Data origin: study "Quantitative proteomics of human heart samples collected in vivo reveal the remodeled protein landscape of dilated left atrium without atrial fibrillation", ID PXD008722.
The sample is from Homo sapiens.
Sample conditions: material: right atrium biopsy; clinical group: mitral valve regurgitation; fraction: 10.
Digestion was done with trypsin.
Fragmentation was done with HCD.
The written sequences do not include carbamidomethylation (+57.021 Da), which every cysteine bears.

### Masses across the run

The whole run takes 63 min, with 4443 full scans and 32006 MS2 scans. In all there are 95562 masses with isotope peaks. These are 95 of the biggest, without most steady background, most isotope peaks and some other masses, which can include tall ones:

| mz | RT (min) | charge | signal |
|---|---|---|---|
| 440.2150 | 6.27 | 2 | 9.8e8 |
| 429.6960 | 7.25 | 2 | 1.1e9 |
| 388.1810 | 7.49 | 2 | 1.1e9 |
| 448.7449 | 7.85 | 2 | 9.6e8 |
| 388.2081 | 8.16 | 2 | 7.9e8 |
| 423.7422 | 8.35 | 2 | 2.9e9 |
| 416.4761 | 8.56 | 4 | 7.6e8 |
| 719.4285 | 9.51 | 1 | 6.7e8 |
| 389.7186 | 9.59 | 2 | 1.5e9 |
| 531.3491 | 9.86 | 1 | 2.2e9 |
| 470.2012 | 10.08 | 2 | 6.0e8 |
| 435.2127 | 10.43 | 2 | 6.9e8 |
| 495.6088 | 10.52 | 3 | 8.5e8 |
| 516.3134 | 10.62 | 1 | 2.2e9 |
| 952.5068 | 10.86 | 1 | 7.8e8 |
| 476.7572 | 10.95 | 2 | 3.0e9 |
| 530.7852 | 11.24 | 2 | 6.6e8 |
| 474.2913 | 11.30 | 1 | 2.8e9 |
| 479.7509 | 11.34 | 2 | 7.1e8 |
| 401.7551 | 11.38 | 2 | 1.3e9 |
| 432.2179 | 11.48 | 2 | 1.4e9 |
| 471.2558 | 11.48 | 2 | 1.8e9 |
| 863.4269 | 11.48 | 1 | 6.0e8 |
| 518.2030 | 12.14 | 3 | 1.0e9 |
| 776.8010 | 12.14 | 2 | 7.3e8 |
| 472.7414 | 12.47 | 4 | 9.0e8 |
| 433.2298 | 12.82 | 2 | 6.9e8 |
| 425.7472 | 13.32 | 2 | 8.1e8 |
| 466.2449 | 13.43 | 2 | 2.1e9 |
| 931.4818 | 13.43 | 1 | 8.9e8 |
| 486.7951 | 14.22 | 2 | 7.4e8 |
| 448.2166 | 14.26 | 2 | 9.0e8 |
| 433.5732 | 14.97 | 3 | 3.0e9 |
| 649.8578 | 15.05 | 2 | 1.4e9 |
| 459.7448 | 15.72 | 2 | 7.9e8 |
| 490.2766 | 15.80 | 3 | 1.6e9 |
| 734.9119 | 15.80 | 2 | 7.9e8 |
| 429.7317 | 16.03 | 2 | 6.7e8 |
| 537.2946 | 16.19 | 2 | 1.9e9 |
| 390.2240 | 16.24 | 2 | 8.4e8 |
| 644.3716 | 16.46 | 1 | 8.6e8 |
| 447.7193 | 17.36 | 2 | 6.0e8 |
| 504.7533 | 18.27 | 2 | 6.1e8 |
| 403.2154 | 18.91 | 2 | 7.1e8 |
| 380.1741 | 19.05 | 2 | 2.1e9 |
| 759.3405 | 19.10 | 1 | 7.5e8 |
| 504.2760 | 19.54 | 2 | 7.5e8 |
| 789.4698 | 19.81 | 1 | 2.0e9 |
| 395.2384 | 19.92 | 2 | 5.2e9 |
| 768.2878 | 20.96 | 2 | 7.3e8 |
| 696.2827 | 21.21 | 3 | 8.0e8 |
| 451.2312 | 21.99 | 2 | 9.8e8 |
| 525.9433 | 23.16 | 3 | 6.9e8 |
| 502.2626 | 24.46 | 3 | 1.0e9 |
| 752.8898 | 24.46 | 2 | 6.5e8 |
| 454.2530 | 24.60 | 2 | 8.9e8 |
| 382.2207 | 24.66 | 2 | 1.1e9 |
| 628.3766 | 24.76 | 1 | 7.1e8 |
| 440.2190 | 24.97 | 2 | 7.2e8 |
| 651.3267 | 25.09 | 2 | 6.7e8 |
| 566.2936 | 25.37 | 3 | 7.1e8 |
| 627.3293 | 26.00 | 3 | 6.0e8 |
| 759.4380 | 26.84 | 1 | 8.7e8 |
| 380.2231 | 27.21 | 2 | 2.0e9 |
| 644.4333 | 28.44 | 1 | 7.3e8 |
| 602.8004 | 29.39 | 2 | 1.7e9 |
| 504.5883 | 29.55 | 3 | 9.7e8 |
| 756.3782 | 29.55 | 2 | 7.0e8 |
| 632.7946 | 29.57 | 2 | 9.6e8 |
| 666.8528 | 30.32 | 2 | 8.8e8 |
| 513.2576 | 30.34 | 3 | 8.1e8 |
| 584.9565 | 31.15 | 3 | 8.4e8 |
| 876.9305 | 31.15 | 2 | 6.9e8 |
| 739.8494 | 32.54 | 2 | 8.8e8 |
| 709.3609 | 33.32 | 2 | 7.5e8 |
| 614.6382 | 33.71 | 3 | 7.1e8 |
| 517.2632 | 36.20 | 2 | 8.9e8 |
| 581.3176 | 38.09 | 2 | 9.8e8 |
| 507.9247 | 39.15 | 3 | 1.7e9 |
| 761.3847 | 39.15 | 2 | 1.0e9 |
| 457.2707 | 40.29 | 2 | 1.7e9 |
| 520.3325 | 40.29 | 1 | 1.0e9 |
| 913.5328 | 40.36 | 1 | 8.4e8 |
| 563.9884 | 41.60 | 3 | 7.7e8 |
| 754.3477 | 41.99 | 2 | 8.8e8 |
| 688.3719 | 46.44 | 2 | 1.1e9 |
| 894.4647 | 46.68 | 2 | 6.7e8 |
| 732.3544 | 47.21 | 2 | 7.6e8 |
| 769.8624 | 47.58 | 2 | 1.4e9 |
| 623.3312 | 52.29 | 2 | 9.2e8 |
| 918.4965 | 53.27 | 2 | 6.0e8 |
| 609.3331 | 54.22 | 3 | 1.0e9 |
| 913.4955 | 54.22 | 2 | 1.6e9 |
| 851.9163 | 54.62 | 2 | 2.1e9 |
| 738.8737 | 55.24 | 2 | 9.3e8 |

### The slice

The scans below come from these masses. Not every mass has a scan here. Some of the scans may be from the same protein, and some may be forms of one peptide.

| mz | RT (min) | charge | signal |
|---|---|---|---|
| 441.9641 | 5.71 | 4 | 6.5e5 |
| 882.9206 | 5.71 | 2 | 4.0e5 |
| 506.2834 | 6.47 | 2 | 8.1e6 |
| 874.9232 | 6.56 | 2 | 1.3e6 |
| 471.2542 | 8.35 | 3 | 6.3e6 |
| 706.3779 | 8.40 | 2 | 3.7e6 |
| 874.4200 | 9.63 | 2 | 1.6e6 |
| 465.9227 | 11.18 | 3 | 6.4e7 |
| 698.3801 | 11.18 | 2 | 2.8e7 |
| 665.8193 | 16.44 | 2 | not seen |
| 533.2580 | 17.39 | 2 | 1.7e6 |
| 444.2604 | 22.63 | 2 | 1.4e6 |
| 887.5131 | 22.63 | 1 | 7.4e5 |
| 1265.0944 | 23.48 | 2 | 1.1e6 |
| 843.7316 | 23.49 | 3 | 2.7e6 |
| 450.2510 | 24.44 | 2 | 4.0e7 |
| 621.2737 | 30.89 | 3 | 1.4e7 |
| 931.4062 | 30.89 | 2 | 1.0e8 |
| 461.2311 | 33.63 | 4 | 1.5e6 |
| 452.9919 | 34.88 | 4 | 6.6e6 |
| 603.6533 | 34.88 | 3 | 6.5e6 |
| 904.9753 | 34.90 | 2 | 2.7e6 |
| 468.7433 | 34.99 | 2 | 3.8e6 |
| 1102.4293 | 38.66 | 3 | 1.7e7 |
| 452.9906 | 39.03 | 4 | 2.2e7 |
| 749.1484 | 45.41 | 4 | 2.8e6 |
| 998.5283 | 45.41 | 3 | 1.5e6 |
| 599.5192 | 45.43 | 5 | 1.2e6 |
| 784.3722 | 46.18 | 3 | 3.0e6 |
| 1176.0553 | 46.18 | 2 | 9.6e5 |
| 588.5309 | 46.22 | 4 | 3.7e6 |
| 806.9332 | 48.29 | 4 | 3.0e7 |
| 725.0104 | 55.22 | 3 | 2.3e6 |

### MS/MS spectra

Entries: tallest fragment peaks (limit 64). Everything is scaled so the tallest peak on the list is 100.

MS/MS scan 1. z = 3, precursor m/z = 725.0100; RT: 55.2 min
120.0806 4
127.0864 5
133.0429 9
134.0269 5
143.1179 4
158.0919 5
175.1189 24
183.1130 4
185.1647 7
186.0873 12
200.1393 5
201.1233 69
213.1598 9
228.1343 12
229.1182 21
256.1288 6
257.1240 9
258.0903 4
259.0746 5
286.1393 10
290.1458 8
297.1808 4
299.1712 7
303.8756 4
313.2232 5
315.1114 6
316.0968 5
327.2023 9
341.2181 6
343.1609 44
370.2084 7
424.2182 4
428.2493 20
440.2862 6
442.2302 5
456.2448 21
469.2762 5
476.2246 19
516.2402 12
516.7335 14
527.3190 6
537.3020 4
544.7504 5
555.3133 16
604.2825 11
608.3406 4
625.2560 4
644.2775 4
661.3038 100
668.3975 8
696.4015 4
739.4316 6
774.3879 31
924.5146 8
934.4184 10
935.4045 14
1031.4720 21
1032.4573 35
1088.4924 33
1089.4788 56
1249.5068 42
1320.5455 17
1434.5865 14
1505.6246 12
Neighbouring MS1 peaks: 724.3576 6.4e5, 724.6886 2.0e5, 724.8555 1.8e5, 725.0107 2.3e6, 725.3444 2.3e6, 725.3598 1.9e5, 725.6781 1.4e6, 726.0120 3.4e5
Interpretation: no reliable match

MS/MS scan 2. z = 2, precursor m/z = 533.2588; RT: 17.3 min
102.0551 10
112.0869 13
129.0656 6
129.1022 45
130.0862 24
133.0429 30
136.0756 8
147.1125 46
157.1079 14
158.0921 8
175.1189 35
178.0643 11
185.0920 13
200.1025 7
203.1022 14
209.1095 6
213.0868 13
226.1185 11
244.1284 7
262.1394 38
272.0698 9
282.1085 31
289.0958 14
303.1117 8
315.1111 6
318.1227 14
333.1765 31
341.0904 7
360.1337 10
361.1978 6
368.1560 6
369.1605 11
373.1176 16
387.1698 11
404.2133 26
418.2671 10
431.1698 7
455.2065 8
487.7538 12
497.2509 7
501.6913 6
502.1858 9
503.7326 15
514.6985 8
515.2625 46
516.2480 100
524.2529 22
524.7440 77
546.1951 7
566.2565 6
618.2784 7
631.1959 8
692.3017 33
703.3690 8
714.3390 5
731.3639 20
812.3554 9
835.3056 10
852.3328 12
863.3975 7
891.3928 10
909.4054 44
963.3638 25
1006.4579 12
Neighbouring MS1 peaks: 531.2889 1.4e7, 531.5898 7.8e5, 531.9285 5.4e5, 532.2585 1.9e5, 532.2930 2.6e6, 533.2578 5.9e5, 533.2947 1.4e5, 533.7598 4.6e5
Interpretation: RPGCFLCR, probability 0.99
Source protein: Peroxiredoxin-like 2A (PRXL2A, Q9BRX8)
Marked peaks: [(112.0869, "Imm-R-NH3"), (133.0429, "Imm-C(cam)"), (157.1079, "y1-H2O"), (158.0921, "y1-NH3"), (175.1189, "y1"), (315.1111, "int. PGC"), (318.1227, "y2-NH3"), (455.2065, "y7^2"), (524.2529, "precursor-H2O^2"), (524.7440, "precursor-NH3^2"), (618.2784, "b5"), (703.3690, "a6"), (714.3390, "b6-NH3"), (731.3639, "b6"), (812.3554, "y6"), (863.3975, "a7"), (891.3928, "b7"), (909.4054, "y7")]

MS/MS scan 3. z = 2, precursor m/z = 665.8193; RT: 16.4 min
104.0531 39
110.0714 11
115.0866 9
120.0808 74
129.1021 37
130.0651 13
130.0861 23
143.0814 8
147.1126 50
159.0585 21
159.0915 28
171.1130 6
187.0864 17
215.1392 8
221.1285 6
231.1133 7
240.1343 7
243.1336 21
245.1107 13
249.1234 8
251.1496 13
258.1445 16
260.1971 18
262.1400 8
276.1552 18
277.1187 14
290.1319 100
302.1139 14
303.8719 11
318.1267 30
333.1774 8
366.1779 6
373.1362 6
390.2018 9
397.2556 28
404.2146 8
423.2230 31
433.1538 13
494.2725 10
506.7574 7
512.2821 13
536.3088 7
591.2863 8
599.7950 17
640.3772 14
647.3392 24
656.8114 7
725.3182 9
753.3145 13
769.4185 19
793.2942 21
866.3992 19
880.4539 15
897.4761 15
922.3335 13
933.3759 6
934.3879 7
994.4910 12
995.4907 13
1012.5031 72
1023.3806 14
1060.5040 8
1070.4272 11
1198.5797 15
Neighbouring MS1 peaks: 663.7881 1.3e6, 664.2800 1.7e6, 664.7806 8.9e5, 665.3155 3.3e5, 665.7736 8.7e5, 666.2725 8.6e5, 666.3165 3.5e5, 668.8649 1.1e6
Interpretation: MWDQEKDHLK selected as M+1, probability 0.99
Source protein: NADPH-dependent 3-demethoxyubiquinone 3-hydroxylase, mitochondrial (COQ7, Q99807)
Marked peaks: [(104.0531, "Imm-M"), (110.0714, "Imm-H"), (129.1021, "y1-H2O"), (130.0861, "y1-NH3"), (147.1126, "y1"), (159.0915, "Imm-W"), (240.1343, "int. EK-H2O"), (251.1496, "int. HL"), (258.1445, "int. EK"), (260.1971, "y2"), (290.1319, "a2"), (302.1139, "int. WD"), (318.1267, "b2"), (366.1779, "int. DHL"), (373.1362, "int. DQE"), (397.2556, "y3"), (433.1538, "b3"), (494.2725, "y4-H2O"), (506.7574, "y8^2"), (512.2821, "y4"), (591.2863, "y9-NH3^2"), (599.7950, "y9^2"), (640.3772, "y5"), (769.4185, "y6"), (880.4539, "y7-NH3"), (897.4761, "y7"), (933.3759, "b7"), (994.4910, "y8-H2O"), (995.4907, "y8-H2O 13C"), (1012.5031, "y8"), (1070.4272, "b8"), (1198.5797, "y9")]

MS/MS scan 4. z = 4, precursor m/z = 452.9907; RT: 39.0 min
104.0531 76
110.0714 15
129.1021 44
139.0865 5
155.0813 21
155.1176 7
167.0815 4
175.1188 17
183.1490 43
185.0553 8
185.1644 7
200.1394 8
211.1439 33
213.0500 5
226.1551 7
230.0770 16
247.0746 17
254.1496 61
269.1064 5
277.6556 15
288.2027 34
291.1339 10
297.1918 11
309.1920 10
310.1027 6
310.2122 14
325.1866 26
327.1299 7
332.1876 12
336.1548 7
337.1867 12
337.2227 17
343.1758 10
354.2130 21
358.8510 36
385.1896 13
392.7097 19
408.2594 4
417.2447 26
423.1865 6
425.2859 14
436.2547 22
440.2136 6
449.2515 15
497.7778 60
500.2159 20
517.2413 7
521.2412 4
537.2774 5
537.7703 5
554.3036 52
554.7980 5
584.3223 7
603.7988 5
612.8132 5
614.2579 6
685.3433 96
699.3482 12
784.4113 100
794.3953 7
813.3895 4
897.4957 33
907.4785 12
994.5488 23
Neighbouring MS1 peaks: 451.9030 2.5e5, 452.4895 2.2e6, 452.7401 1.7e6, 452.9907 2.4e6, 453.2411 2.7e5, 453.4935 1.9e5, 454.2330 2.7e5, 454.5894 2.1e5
Interpretation: not identified

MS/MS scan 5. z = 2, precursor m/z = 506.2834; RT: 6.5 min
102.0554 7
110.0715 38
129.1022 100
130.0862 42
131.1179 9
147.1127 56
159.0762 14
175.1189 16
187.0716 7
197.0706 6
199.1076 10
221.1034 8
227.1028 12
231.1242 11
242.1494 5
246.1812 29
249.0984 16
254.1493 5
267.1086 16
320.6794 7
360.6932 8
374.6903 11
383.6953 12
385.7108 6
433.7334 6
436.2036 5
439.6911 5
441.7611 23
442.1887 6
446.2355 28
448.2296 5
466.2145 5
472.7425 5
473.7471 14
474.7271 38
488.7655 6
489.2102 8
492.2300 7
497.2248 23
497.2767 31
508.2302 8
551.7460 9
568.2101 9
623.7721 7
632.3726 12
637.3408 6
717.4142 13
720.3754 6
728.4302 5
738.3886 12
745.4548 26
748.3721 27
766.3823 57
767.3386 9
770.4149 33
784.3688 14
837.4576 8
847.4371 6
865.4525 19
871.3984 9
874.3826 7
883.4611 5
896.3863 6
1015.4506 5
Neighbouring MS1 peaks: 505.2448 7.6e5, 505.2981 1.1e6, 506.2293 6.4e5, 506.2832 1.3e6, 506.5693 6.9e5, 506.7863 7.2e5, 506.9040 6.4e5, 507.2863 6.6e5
Interpretation: EHIRTEVK, probability 0.99
Source protein: Peroxiredoxin-like 2A (PRXL2A, Q9BRX8)
Marked peaks: [(102.0554, "a1"), (110.0715, "Imm-H"), (129.1022, "y1-H2O"), (130.0862, "y1-NH3"), (147.1127, "y1"), (246.1812, "y2"), (249.0984, "b2-H2O"), (267.1086, "b2"), (374.6903, "b6-H2O^2"), (383.6953, "b6^2"), (441.7611, "y7^2"), (497.2767, "precursor-H2O^2"), (632.3726, "y5"), (637.3408, "b5"), (728.4302, "y6-NH3"), (738.3886, "a6"), (745.4548, "y6"), (748.3721, "b6-H2O"), (766.3823, "b6"), (837.4576, "a7"), (847.4371, "b7-H2O"), (865.4525, "b7")]

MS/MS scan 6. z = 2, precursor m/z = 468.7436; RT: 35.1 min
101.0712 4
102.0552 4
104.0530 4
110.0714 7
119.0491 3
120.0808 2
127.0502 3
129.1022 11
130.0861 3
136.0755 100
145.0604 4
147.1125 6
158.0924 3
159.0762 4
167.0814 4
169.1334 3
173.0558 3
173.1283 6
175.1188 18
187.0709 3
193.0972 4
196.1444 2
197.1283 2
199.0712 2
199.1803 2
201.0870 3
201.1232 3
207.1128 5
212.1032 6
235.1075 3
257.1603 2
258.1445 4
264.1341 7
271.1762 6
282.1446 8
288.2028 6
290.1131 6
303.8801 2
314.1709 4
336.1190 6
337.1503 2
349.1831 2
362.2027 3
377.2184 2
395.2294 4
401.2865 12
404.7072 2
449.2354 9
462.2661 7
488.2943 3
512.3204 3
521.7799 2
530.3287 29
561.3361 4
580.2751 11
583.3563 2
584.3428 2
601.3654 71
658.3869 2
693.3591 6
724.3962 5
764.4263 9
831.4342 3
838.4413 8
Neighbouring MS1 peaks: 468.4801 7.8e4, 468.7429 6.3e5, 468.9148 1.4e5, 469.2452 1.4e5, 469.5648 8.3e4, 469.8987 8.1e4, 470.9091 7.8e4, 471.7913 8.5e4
Interpretation: DGYAQ(+0.98)ILR, probability 0.99
Source protein: Aconitate hydratase, mitochondrial (ACO2, Q99798)
Marked peaks: [(136.0755, "Imm-Y"), (145.0604, "a2"), (158.0924, "y1-NH3"), (173.0558, "b2"), (175.1188, "y1"), (201.0870, "int. AQ(+0.98)"), (207.1128, "int. YA-CO"), (235.1075, "int. YA"), (271.1762, "y2-NH3"), (288.2028, "y2"), (314.1709, "int. AQ(+0.98)I"), (336.1190, "b3"), (401.2865, "y3"), (512.3204, "y4-H2O"), (530.3287, "y4"), (584.3428, "y5-NH3"), (601.3654, "y5"), (764.4263, "y6")]

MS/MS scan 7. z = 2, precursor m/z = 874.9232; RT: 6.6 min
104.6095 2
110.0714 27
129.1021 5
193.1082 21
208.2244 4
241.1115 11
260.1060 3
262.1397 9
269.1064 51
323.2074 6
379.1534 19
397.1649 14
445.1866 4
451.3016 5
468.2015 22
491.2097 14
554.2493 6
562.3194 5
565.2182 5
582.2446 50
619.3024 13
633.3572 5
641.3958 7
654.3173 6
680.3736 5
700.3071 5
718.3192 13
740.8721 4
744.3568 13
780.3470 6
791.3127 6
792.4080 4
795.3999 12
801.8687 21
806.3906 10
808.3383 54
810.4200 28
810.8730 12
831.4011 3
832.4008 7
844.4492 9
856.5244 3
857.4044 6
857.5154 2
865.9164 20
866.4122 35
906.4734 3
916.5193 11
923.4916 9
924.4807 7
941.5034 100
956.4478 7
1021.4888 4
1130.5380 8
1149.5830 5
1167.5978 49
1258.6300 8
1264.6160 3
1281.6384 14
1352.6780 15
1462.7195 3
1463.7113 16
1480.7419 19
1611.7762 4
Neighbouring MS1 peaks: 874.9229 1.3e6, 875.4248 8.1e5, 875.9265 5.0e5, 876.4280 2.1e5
Interpretation: HMQANPEPPKKNN(+0.98)DK, probability 0.60; else HMQANPEPPKKN(+0.98)NDK, probability 0.40
Localization is not certain.
Source protein: Ras suppressor protein 1 (RSU1, Q15404)
Marked peaks (best match): [(110.0714, "Imm-H"), (129.1021, "y1-H2O"), (241.1115, "a2"), (260.1060, "int. MQ"), (262.1397, "y2"), (269.1064, "b2"), (323.2074, "int. PPK"), (379.1534, "b3-H2O"), (397.1649, "b3"), (445.1866, "int. MQAN"), (451.3016, "int. PPKK"), (468.2015, "b4"), (491.2097, "y4"), (554.2493, "a5"), (565.2182, "b5-NH3"), (582.2446, "b5"), (619.3024, "y5"), (680.3736, "int. PPKKNN(+0.98)"), (740.8721, "y13^2"), (744.3568, "b13^2"), (780.3470, "a7"), (791.3127, "b7-NH3"), (801.8687, "b14^2"), (806.3906, "y14^2"), (808.3383, "b7"), (844.4492, "y7"), (865.9164, "precursor-H2O^2"), (866.4122, "precursor-NH3^2"), (923.4916, "y8-H2O"), (924.4807, "y8-NH3"), (941.5034, "y8"), (1130.5380, "b10"), (1149.5830, "y10-H2O"), (1167.5978, "y10"), (1258.6300, "b11"), (1264.6160, "y11-NH3"), (1281.6384, "y11"), (1352.6780, "y12"), (1462.7195, "y13-H2O"), (1463.7113, "y13-NH3"), (1480.7419, "y13"), (1611.7762, "y14")]

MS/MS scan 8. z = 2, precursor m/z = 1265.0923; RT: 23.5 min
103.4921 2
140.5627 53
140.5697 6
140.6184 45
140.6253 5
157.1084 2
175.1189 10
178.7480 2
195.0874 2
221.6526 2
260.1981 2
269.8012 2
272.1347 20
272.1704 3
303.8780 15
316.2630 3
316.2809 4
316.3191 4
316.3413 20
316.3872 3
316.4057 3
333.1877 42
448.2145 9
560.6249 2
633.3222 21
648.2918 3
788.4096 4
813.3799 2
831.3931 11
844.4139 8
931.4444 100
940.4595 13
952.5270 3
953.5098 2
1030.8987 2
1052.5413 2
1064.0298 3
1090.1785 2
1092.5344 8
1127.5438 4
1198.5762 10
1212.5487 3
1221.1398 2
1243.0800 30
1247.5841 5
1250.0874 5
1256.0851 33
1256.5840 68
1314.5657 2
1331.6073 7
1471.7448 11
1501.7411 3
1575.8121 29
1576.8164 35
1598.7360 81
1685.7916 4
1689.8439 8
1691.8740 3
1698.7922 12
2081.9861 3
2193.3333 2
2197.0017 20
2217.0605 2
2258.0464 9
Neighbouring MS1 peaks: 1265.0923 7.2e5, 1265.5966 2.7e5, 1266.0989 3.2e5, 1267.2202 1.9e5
Interpretation: RDAAASASTPAQAPTSDSPVAEDASR, probability 0.90
Source protein: FAD-linked sulfhydryl oxidase ALR (GFER, P55789)
Marked peaks: [(157.1084, "y1-H2O"), (175.1189, "y1"), (272.1347, "b2"), (333.1877, "y3"), (448.2145, "y4"), (648.2918, "y6"), (813.3799, "b9-H2O"), (831.3931, "b9"), (844.4139, "y8"), (931.4444, "y9"), (1127.5438, "b12"), (1198.5762, "b13"), (1256.0851, "precursor-H2O^2"), (1256.5840, "precursor-NH3^2"), (1314.5657, "y13-NH3"), (1331.6073, "y13"), (1598.7360, "b17"), (1698.7922, "y17"), (2081.9861, "b22"), (2197.0017, "b23"), (2258.0464, "y24")]

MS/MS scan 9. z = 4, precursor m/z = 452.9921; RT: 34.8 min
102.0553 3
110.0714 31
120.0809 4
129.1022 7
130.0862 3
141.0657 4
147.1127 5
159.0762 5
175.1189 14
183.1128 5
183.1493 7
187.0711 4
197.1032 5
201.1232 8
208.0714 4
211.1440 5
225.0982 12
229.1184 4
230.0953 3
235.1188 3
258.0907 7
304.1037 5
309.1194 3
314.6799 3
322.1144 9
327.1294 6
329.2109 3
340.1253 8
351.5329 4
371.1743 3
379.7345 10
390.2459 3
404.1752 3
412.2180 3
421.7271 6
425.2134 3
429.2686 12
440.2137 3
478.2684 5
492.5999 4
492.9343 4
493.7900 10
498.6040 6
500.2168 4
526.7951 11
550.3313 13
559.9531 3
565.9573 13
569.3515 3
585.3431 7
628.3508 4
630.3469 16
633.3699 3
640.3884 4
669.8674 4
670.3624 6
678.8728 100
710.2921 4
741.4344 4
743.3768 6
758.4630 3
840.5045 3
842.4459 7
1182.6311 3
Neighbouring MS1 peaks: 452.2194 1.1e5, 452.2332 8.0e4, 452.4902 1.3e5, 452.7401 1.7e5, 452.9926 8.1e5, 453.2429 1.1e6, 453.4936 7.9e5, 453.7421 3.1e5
Interpretation: LDSHPCLEVTAAALRR, probability 0.99
Source protein: Aminopeptidase B (RNPEP, Q9H4A4)
Marked peaks: [(102.0553, "Imm-E"), (110.0714, "Imm-H"), (175.1189, "y1"), (197.1032, "int. SH-CO"), (201.1232, "a2"), (225.0982, "int. SH"), (229.1184, "b2"), (230.0953, "int. PC-CO"), (235.1188, "int. HP"), (258.0907, "int. PC"), (322.1144, "int. DSH-H2O"), (329.2109, "y6^2"), (340.1253, "int. DSH"), (371.1743, "int. PCL"), (379.7345, "y7^2"), (429.2686, "y8^2"), (493.7900, "y9^2"), (498.6040, "y13^3"), (500.2168, "int. PCLE"), (550.3313, "y10^2"), (565.9573, "y15^3"), (569.3515, "y5-NH3"), (630.3469, "y11^2"), (640.3884, "y6-NH3"), (669.8674, "y12-H2O^2"), (670.3624, "y12-NH3^2"), (678.8728, "y12^2"), (710.2921, "b6"), (741.4344, "y7-NH3"), (758.4630, "y7"), (840.5045, "y8-NH3")]

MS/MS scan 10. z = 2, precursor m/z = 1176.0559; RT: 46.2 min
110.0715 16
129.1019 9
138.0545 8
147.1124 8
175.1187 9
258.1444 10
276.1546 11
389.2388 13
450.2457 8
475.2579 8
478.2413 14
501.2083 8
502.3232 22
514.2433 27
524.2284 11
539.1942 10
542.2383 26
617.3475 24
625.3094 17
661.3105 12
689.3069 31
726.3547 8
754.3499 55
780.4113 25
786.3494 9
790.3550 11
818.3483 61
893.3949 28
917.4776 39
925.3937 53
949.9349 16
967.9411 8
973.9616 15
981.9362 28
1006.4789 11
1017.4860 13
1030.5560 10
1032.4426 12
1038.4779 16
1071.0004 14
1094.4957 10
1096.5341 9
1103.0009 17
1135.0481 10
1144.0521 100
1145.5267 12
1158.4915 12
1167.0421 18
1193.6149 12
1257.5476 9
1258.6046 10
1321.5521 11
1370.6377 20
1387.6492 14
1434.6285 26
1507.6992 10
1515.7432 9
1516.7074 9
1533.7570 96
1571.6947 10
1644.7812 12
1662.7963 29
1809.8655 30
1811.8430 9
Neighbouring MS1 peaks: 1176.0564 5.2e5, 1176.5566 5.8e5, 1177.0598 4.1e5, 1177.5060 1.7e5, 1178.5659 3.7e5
Interpretation: VAM(+15.99)SHFEPNEYIHYDLLEK, probability 0.99
Source protein: Aconitate hydratase, mitochondrial (ACO2, Q99798)
Marked peaks: [(110.0715, "Imm-H"), (129.1019, "y1-H2O"), (147.1124, "y1"), (258.1444, "y2-H2O"), (276.1546, "y2"), (389.2388, "y3"), (478.2413, "b5-CH4SO"), (501.2083, "int. SHFE"), (502.3232, "y4"), (514.2433, "a5"), (524.2284, "b5-H2O"), (542.2383, "b5"), (617.3475, "y5"), (625.3094, "b6-CH4SO"), (661.3105, "a6"), (689.3069, "b6"), (754.3499, "b7-CH4SO"), (780.4113, "y6"), (786.3494, "b13^2"), (790.3550, "a7"), (818.3483, "b7"), (917.4776, "y7"), (925.3937, "b15^2"), (973.9616, "y15^2"), (981.9362, "b16^2"), (1017.4860, "y16^2"), (1030.5560, "y8"), (1038.4779, "b17^2"), (1094.4957, "b18-NH3^2"), (1103.0009, "b18^2"), (1144.0521, "precursor-CH4SO^2"), (1158.4915, "b10"), (1167.0421, "precursor-H2O^2"), (1193.6149, "y9"), (1257.5476, "b11-CH4SO"), (1321.5521, "b11"), (1370.6377, "b12-CH4SO"), (1434.6285, "b12"), (1507.6992, "b13-CH4SO"), (1515.7432, "y12-H2O"), (1533.7570, "y12"), (1571.6947, "b13"), (1644.7812, "y13-H2O"), (1662.7963, "y13"), (1809.8655, "y14")]

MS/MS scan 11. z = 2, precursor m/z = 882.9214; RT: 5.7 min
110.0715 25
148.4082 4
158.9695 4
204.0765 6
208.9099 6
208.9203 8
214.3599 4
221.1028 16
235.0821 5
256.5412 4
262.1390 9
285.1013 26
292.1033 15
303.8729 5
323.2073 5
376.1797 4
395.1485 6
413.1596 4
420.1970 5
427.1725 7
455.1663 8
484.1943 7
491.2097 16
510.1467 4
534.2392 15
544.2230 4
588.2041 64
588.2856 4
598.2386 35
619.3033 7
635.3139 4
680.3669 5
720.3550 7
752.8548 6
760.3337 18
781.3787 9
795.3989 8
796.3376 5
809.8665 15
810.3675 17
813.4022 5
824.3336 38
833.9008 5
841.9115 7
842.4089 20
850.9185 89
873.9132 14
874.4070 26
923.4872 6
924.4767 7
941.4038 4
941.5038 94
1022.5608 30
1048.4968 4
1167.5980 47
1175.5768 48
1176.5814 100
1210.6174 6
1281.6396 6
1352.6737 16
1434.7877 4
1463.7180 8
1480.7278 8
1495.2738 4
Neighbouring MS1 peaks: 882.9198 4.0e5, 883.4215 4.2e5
Interpretation: HM(+15.99)QANPEPPKKN(+0.98)NDK, probability 0.98
Source protein: Ras suppressor protein 1 (RSU1, Q15404)
Marked peaks: [(110.0715, "Imm-H"), (221.1028, "b2-CH4SO"), (262.1390, "y2"), (285.1013, "b2"), (323.2073, "int. PPK"), (376.1797, "y3"), (395.1485, "b3-H2O"), (413.1596, "b3"), (420.1970, "b4-CH4SO"), (484.1943, "b4"), (491.2097, "y4"), (534.2392, "b5-CH4SO"), (598.2386, "b5"), (619.3033, "y5"), (680.3669, "int. PPKKN(+0.98)N"), (760.3337, "b7-CH4SO"), (796.3376, "a7"), (809.8665, "b14^2"), (810.3675, "b14^2 13C"), (824.3336, "b7"), (850.9185, "precursor-CH4SO^2"), (873.9132, "precursor-H2O^2"), (874.4070, "precursor-NH3^2"), (923.4872, "y8-H2O"), (924.4767, "y8-NH3"), (941.5038, "y8"), (1167.5980, "y10"), (1281.6396, "y11"), (1352.6737, "y12"), (1463.7180, "y13-NH3"), (1480.7278, "y13")]

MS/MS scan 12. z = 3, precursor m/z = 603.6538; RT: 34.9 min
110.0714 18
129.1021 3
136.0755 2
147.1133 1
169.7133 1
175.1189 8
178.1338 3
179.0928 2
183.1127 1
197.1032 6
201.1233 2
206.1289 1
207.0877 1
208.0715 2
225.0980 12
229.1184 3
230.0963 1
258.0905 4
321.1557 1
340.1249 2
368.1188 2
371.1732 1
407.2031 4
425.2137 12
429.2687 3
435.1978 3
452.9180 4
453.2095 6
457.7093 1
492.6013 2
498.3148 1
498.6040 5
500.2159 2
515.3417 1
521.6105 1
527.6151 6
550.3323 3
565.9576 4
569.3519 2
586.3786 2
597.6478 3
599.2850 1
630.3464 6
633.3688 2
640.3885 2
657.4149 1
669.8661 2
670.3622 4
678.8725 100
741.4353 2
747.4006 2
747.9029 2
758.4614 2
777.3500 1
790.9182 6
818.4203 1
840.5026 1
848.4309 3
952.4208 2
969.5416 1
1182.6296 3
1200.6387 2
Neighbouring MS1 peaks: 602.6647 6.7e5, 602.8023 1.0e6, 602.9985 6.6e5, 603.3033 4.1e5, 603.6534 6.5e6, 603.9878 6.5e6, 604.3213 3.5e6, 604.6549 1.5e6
The same neutral mass as scan 9, at another charge and at about the same time. Recurring here: scan 9's y1, y7, y8^2, y10^2, y11^2, y12^2, y13^3 and y15^3.
Interpretation: LDSHPCLEVTAAALRR, probability 0.99
Source protein: Aminopeptidase B (RNPEP, Q9H4A4)
Marked peaks: [(110.0714, "Imm-H"), (175.1189, "y1"), (197.1032, "int. SH-CO"), (201.1233, "a2"), (207.0877, "int. SH-H2O"), (225.0980, "int. SH"), (229.1184, "b2"), (230.0963, "int. PC-CO"), (258.0905, "int. PC"), (340.1249, "int. DSH"), (371.1732, "int. PCL"), (425.2137, "a4"), (429.2687, "y8^2"), (435.1978, "b4-H2O"), (453.2095, "b4"), (498.3148, "y4-NH3"), (498.6040, "y13^3"), (500.2159, "int. PCLE"), (515.3417, "y4"), (527.6151, "y14^3"), (550.3323, "y10^2"), (565.9576, "y15^3"), (569.3519, "y5-NH3"), (586.3786, "y5"), (597.6478, "precursor-H2O^3"), (599.2850, "int. PCLEV"), (630.3464, "y11^2"), (640.3885, "y6-NH3"), (657.4149, "y6"), (669.8661, "y12-H2O^2"), (670.3622, "y12-NH3^2"), (678.8725, "y12^2"), (741.4353, "y7-NH3"), (747.4006, "y13^2"), (747.9029, "y13^2 13C"), (758.4614, "y7"), (790.9182, "y14^2"), (840.5026, "y8-NH3"), (848.4309, "y15^2"), (952.4208, "b8"), (969.5416, "y9-NH3")]

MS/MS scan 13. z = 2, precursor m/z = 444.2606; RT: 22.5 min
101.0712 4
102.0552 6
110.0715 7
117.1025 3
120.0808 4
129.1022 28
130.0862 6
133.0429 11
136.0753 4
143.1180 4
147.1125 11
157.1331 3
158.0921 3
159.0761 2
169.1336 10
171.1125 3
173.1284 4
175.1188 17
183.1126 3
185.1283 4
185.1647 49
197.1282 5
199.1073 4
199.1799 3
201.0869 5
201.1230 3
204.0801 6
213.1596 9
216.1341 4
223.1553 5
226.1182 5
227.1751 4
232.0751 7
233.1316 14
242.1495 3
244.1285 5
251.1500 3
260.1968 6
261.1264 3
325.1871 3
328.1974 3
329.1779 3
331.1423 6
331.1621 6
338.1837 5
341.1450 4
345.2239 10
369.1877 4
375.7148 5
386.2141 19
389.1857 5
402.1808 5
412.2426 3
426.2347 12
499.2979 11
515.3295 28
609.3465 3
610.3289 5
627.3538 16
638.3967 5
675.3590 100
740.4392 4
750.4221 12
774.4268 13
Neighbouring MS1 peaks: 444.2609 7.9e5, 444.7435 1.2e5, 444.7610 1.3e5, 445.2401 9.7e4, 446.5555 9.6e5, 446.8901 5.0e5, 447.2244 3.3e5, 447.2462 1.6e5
Interpretation: LVCAVAVR, probability 0.98
Source protein: Lipopolysaccharide-responsive and beige-like anchor protein (LRBA, P50851)
Marked peaks: [(133.0429, "Imm-C(cam)"), (143.1180, "int. AV-CO"), (158.0921, "y1-NH3"), (171.1125, "int. AV"), (175.1188, "y1"), (185.1647, "a2"), (204.0801, "int. CA-CO"), (213.1596, "b2"), (232.0751, "int. CA"), (242.1495, "int. AVA"), (328.1974, "y3-NH3"), (331.1423, "int. VCA"), (338.1837, "y6^2"), (345.2239, "y3"), (402.1808, "int. CAVA"), (515.3295, "y5"), (675.3590, "y6"), (774.4268, "y7")]

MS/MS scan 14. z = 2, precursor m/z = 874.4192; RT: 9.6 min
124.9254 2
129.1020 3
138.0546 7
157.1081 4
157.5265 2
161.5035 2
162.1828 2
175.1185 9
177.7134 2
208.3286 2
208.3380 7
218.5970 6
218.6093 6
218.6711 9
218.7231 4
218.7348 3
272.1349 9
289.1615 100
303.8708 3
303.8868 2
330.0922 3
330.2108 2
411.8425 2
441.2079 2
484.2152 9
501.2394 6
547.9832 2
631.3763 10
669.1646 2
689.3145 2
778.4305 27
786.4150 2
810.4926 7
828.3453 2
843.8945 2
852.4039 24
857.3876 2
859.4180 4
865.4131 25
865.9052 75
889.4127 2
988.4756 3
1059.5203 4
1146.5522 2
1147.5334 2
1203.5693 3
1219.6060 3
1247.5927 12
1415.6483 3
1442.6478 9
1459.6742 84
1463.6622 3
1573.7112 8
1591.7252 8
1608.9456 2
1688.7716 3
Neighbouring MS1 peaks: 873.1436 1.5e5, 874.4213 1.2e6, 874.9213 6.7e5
Interpretation: RQSSGSATNVASTPDNR, probability 0.99
Source protein: CLIP-associating protein 1 (CLASP1, Q7Z460)
Marked peaks: [(157.1081, "y1-H2O"), (175.1185, "y1"), (272.1349, "y2-NH3"), (289.1615, "y2"), (484.2152, "y4-NH3"), (501.2394, "y4"), (689.3145, "y6"), (859.4180, "y8"), (865.4131, "precursor-H2O^2"), (865.9052, "precursor-NH3^2"), (889.4127, "b9"), (988.4756, "b10"), (1059.5203, "b11"), (1146.5522, "b12"), (1219.6060, "a13"), (1247.5927, "b13"), (1442.6478, "b15-NH3"), (1459.6742, "b15"), (1463.6622, "y15"), (1573.7112, "b16"), (1591.7252, "y16")]

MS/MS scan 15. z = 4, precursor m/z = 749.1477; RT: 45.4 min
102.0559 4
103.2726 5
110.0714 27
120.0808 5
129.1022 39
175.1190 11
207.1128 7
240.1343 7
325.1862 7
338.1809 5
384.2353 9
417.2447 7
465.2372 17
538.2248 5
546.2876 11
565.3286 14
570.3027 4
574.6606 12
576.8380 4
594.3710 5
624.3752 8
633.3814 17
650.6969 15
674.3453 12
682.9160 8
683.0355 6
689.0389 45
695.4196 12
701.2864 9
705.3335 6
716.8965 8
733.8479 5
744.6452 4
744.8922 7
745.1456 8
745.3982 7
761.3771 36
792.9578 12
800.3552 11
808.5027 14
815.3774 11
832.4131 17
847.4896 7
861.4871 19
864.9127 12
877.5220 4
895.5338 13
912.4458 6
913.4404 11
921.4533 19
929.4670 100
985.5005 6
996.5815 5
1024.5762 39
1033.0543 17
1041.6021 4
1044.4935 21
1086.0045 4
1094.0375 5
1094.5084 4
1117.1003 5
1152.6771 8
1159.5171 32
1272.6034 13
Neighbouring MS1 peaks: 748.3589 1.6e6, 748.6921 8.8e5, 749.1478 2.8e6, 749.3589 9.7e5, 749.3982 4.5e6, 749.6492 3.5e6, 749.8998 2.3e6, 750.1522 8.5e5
Interpretation: LNRPLTLSEKIVYGHLDDPASQEIER, probability 0.99
Source protein: Aconitate hydratase, mitochondrial (ACO2, Q99798)
Marked peaks: [(102.0559, "Imm-E"), (110.0714, "Imm-H"), (175.1190, "y1"), (384.2353, "b3"), (417.2447, "y3"), (465.2372, "y8^2"), (546.2876, "y4"), (574.6606, "b15^3"), (576.8380, "b10^2"), (594.3710, "b5"), (624.3752, "b11-H2O^2"), (633.3814, "b11^2"), (650.6969, "b17^3"), (674.3453, "y5"), (682.9160, "b12^2"), (689.0389, "b18^3"), (695.4196, "b6"), (705.3335, "y12^2"), (733.8479, "y13^2"), (744.6452, "precursor-H2O^4"), (744.8922, "precursor-NH3^4"), (745.1456, "precursor-NH3^4 13C"), (745.3982, "precursor-NH3^4 13C2"), (761.3771, "y6"), (792.9578, "b14^2"), (808.5027, "b7"), (815.3774, "y14^2"), (832.4131, "y7"), (861.4871, "b15^2"), (864.9127, "y15^2"), (877.5220, "b8-H2O"), (895.5338, "b8"), (912.4458, "y8-NH3"), (921.4533, "y16^2"), (929.4670, "y8"), (985.5005, "y17^2"), (996.5815, "a9"), (1024.5762, "b9"), (1033.0543, "b18^2"), (1044.4935, "y9"), (1117.1003, "b20^2"), (1152.6771, "b10"), (1159.5171, "y10"), (1272.6034, "y11")]

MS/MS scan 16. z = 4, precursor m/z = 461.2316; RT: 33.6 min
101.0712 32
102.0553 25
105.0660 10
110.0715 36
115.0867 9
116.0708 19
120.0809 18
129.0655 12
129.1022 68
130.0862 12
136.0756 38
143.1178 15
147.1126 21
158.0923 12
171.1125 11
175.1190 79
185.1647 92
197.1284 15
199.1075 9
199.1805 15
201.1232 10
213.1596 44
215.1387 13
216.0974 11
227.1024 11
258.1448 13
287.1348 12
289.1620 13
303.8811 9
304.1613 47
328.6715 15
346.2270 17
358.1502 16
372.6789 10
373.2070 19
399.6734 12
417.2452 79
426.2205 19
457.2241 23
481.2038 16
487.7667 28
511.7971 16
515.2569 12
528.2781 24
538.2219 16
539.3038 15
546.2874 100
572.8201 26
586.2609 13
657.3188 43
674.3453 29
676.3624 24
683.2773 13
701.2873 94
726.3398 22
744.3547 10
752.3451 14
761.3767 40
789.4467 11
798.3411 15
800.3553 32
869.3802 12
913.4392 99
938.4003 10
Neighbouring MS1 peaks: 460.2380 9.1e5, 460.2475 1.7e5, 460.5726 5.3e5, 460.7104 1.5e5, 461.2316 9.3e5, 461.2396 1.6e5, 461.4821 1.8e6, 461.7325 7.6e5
Against scan 15, the neutral mass is about 1151.66 Da lighter. Recurring here: that scan's y1, y3, y4, y5 and y6. Moved by the same mass, divided by the ion's charge: scan 15's b18^2 to 457.2241 (b8^2 here).
Interpretation: IVYGHLDDPASQEIER, probability 0.99
Source protein: Aconitate hydratase, mitochondrial (ACO2, Q99798)
Marked peaks: [(101.0712, "Imm-Q"), (102.0553, "Imm-E"), (110.0715, "Imm-H"), (136.0756, "Imm-Y"), (158.0923, "y1-NH3"), (175.1190, "y1"), (185.1647, "a2"), (213.1596, "b2"), (216.0974, "int. SQ"), (287.1348, "y2-NH3"), (304.1613, "y2"), (328.6715, "y5-H2O^2"), (358.1502, "int. YGH"), (372.6789, "y6-NH3^2"), (417.2452, "y3"), (457.2241, "b8^2"), (481.2038, "int. HLDD"), (528.2781, "y4-H2O"), (546.2874, "y4"), (657.3188, "y5-NH3"), (674.3453, "y5"), (744.3547, "y6-NH3"), (761.3767, "y6"), (913.4392, "b8")]

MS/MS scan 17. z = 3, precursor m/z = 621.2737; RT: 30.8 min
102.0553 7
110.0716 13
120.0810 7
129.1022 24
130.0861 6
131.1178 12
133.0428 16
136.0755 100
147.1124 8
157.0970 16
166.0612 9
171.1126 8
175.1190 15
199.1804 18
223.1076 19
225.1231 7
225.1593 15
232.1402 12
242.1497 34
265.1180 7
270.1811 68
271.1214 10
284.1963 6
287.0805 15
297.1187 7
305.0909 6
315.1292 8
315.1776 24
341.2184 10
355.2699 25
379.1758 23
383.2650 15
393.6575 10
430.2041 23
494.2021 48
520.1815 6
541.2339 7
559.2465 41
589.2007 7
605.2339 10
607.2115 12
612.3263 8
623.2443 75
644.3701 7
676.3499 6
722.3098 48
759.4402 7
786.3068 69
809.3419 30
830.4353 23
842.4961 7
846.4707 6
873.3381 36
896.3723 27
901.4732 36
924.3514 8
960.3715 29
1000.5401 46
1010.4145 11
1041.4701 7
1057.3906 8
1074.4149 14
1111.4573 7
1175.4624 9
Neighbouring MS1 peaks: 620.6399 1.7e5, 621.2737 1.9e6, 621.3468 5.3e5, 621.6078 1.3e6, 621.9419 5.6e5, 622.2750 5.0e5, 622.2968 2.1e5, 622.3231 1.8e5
Interpretation: VGLIGSCTNSSYEDM(+15.99)GR, probability 0.99
Source protein: Aconitate hydratase, mitochondrial (ACO2, Q99798)
Marked peaks: [(102.0553, "Imm-E"), (129.1022, "a2"), (133.0428, "Imm-C(cam)"), (136.0755, "Imm-Y"), (157.0970, "b2"), (171.1126, "int. GL"), (175.1190, "y1"), (232.1402, "y2"), (270.1811, "b3"), (284.1963, "int. GLI"), (287.0805, "int. GSC-H2O"), (305.0909, "int. GSC"), (315.1776, "y3-CH4SO"), (355.2699, "a4"), (379.1758, "y3"), (383.2650, "b4"), (393.6575, "y6^2"), (430.2041, "y4-CH4SO"), (494.2021, "y4"), (559.2465, "y5-CH4SO"), (605.2339, "y5-H2O"), (623.2443, "y5"), (722.3098, "y6-CH4SO"), (786.3068, "y6"), (809.3419, "y7-CH4SO"), (873.3381, "y7"), (896.3723, "y8-CH4SO"), (960.3715, "y8"), (1010.4145, "y9-CH4SO"), (1057.3906, "y9-NH3"), (1074.4149, "y9"), (1111.4573, "y10-CH4SO"), (1175.4624, "y10")]
Probable second peptide in the scan: LQVAGEITTGPR, 2+, precursor 621.35. Ions: b2 242.1497, b3 341.2184, y6 644.3701, y8 830.4353, y9 901.4732, y10 1000.5401

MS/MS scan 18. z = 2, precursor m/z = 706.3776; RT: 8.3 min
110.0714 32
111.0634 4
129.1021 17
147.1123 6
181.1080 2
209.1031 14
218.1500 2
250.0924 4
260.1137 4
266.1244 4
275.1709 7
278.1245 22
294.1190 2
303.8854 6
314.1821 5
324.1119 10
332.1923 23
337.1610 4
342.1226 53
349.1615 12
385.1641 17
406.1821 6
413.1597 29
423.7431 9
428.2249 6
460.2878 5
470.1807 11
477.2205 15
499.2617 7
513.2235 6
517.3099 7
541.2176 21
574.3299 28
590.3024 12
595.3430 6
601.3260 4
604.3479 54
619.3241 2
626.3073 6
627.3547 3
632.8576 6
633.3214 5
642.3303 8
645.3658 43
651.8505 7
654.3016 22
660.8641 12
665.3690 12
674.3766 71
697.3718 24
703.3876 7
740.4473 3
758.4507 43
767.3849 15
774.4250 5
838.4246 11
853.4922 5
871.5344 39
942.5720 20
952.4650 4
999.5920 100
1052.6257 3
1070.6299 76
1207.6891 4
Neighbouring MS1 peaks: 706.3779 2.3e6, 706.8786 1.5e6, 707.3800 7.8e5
Interpretation: M(+15.99)GHAGAIIAGGKGGAK, probability 0.99
Source protein: Succinate--CoA ligase [ADP/GDP-forming] subunit alpha, mitochondrial (SUCLG1, P53597)
Marked peaks: [(110.0714, "Imm-H"), (129.1021, "y1-H2O"), (147.1123, "y1"), (181.1080, "int. HA-CO"), (209.1031, "int. HA"), (218.1500, "y2"), (266.1244, "int. GHA"), (275.1709, "y3"), (278.1245, "b3-CH4SO"), (314.1821, "y4-H2O"), (324.1119, "b3-H2O"), (332.1923, "y4"), (337.1610, "int. HAGA"), (342.1226, "b3"), (349.1615, "b4-CH4SO"), (385.1641, "a4"), (406.1821, "b5-CH4SO"), (413.1597, "b4"), (460.2878, "y5"), (470.1807, "b5"), (477.2205, "b6-CH4SO"), (513.2235, "a6"), (517.3099, "y6"), (541.2176, "b6"), (574.3299, "y7"), (590.3024, "b7-CH4SO"), (604.3479, "y14^2"), (626.3073, "a7"), (632.8576, "y15^2"), (633.3214, "b15^2"), (645.3658, "y8"), (654.3016, "b7"), (674.3766, "precursor-CH4SO^2"), (697.3718, "precursor-H2O^2"), (703.3876, "b8-CH4SO"), (758.4507, "y9"), (767.3849, "b8"), (774.4250, "b9-CH4SO"), (838.4246, "b9"), (871.5344, "y10"), (942.5720, "y11"), (952.4650, "b11"), (999.5920, "y12"), (1070.6299, "y13"), (1207.6891, "y14")]

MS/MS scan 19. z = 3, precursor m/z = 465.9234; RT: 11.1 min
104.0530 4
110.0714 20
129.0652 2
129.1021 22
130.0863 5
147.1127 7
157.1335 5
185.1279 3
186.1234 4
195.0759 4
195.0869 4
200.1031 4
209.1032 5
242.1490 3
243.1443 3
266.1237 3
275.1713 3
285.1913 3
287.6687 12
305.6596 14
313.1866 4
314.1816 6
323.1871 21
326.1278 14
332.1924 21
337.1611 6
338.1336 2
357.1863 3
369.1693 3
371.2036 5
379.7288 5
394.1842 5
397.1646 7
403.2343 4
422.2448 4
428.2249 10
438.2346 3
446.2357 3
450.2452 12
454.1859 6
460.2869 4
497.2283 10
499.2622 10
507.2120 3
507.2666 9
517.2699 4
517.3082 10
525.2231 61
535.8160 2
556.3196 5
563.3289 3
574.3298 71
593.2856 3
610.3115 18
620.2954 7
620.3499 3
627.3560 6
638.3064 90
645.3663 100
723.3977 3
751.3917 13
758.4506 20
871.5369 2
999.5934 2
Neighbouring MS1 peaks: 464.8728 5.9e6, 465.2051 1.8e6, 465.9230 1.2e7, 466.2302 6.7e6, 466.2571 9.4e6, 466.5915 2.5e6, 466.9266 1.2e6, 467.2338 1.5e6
Compared with scan 18, this peptide measures about 15.99 Da lighter. The peaks in common include that scan's y4, y5, y6, y7, y8, y9, y10 and y12. Moved by the same mass: scan 18's b3 to 326.1278, b4 to 397.1646, b5 to 454.1859, b6 to 525.2231, b7 to 638.3064.
Interpretation: MGHAGAIIAGGKGGAK, probability 0.99
Source protein: Succinate--CoA ligase [ADP/GDP-forming] subunit alpha, mitochondrial (SUCLG1, P53597)
Marked peaks: [(104.0530, "Imm-M"), (110.0714, "Imm-H"), (129.0652, "int. AG"), (129.1021, "y1-H2O"), (130.0863, "y1-NH3"), (147.1127, "y1"), (157.1335, "int. AI-CO"), (185.1279, "int. AI"), (186.1234, "int. GK"), (195.0869, "int. GH"), (200.1031, "int. AGA"), (209.1032, "int. HA"), (242.1490, "int. GAI"), (243.1443, "int. GGK"), (266.1237, "int. GHA"), (275.1713, "y3"), (287.6687, "y7^2"), (313.1866, "int. AGAI"), (314.1816, "y4-H2O"), (323.1871, "y8^2"), (326.1278, "b3"), (332.1924, "y4"), (337.1611, "int. HAGA"), (369.1693, "a4"), (379.7288, "y9^2"), (397.1646, "b4"), (403.2343, "y14^3"), (422.2448, "y15^3"), (454.1859, "b5"), (460.2869, "y5"), (497.2283, "a6"), (507.2120, "b6-H2O"), (517.3082, "y6"), (525.2231, "b6"), (535.8160, "y13^2"), (574.3298, "y7"), (610.3115, "a7"), (620.2954, "b7-H2O"), (638.3064, "b7"), (645.3663, "y8"), (723.3977, "a8"), (751.3917, "b8"), (758.4506, "y9"), (871.5369, "y10"), (999.5934, "y12")]

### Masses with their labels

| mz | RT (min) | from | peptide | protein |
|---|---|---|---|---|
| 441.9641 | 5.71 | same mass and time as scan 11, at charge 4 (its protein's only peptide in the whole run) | HM(+15.99)QANPEPPKKN(+0.98)NDK | RSU1 (rests on one peptide) |
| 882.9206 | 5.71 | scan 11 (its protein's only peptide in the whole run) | HM(+15.99)QANPEPPKKN(+0.98)NDK | RSU1 (rests on one peptide) |
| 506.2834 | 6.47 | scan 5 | EHIRTEVK | PRXL2A |
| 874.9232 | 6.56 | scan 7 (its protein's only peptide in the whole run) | HMQANPEPPKKNN(+0.98)DK (site uncertain) | RSU1 (rests on one peptide) |
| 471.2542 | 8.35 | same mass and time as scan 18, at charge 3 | M(+15.99)GHAGAIIAGGKGGAK | SUCLG1 |
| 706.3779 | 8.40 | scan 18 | M(+15.99)GHAGAIIAGGKGGAK | SUCLG1 |
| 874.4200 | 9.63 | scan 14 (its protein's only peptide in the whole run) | RQSSGSATNVASTPDNR | CLASP1 (rests on one peptide) |
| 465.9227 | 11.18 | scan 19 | MGHAGAIIAGGKGGAK | SUCLG1 |
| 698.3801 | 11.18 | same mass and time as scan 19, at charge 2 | MGHAGAIIAGGKGGAK | SUCLG1 |
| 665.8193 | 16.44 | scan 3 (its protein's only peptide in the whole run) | MWDQEKDHLK selected as M+1 | COQ7 (rests on one peptide) |
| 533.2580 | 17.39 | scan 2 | RPGCFLCR | PRXL2A |
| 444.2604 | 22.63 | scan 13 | LVCAVAVR | LRBA |
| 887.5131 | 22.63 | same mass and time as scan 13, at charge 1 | LVCAVAVR | LRBA |
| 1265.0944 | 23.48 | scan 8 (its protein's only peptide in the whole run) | RDAAASASTPAQAPTSDSPVAEDASR | GFER (rests on one peptide) |
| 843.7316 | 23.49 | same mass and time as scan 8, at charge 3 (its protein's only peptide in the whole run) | RDAAASASTPAQAPTSDSPVAEDASR | GFER (rests on one peptide) |
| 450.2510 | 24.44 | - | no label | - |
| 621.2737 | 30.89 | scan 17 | VGLIGSCTNSSYEDM(+15.99)GR | ACO2 |
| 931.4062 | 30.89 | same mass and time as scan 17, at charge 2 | VGLIGSCTNSSYEDM(+15.99)GR | ACO2 |
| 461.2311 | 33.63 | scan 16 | IVYGHLDDPASQEIER | ACO2 |
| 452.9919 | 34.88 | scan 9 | LDSHPCLEVTAAALRR | RNPEP |
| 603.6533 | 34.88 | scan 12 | LDSHPCLEVTAAALRR | RNPEP |
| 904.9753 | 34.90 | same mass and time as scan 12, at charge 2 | LDSHPCLEVTAAALRR | RNPEP |
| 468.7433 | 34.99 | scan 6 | DGYAQ(+0.98)ILR | ACO2 |
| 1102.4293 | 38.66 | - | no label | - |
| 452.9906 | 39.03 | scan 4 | no label | - |
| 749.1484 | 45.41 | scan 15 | LNRPLTLSEKIVYGHLDDPASQEIER | ACO2 |
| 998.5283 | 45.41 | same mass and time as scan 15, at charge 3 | LNRPLTLSEKIVYGHLDDPASQEIER | ACO2 |
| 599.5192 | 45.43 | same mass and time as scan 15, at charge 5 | LNRPLTLSEKIVYGHLDDPASQEIER | ACO2 |
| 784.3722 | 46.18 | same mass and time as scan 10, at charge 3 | VAM(+15.99)SHFEPNEYIHYDLLEK | ACO2 |
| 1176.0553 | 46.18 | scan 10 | VAM(+15.99)SHFEPNEYIHYDLLEK | ACO2 |
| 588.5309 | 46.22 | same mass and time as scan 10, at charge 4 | VAM(+15.99)SHFEPNEYIHYDLLEK | ACO2 |
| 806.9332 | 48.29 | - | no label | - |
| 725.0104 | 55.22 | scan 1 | no label | - |

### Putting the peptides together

- Scans 2 and 5: 2 peptides of Peroxiredoxin-like 2A (PRXL2A, Q9BRX8). These scans cover residues 82-89 and 115-122 of its 229 residues.
- Scans 6, 10, 15, 16 and 17: 5 peptides of Aconitate hydratase, mitochondrial (ACO2, Q99798). These scans cover residues 32-50, 59-84, 379-395 and 430-437 of its 780 residues.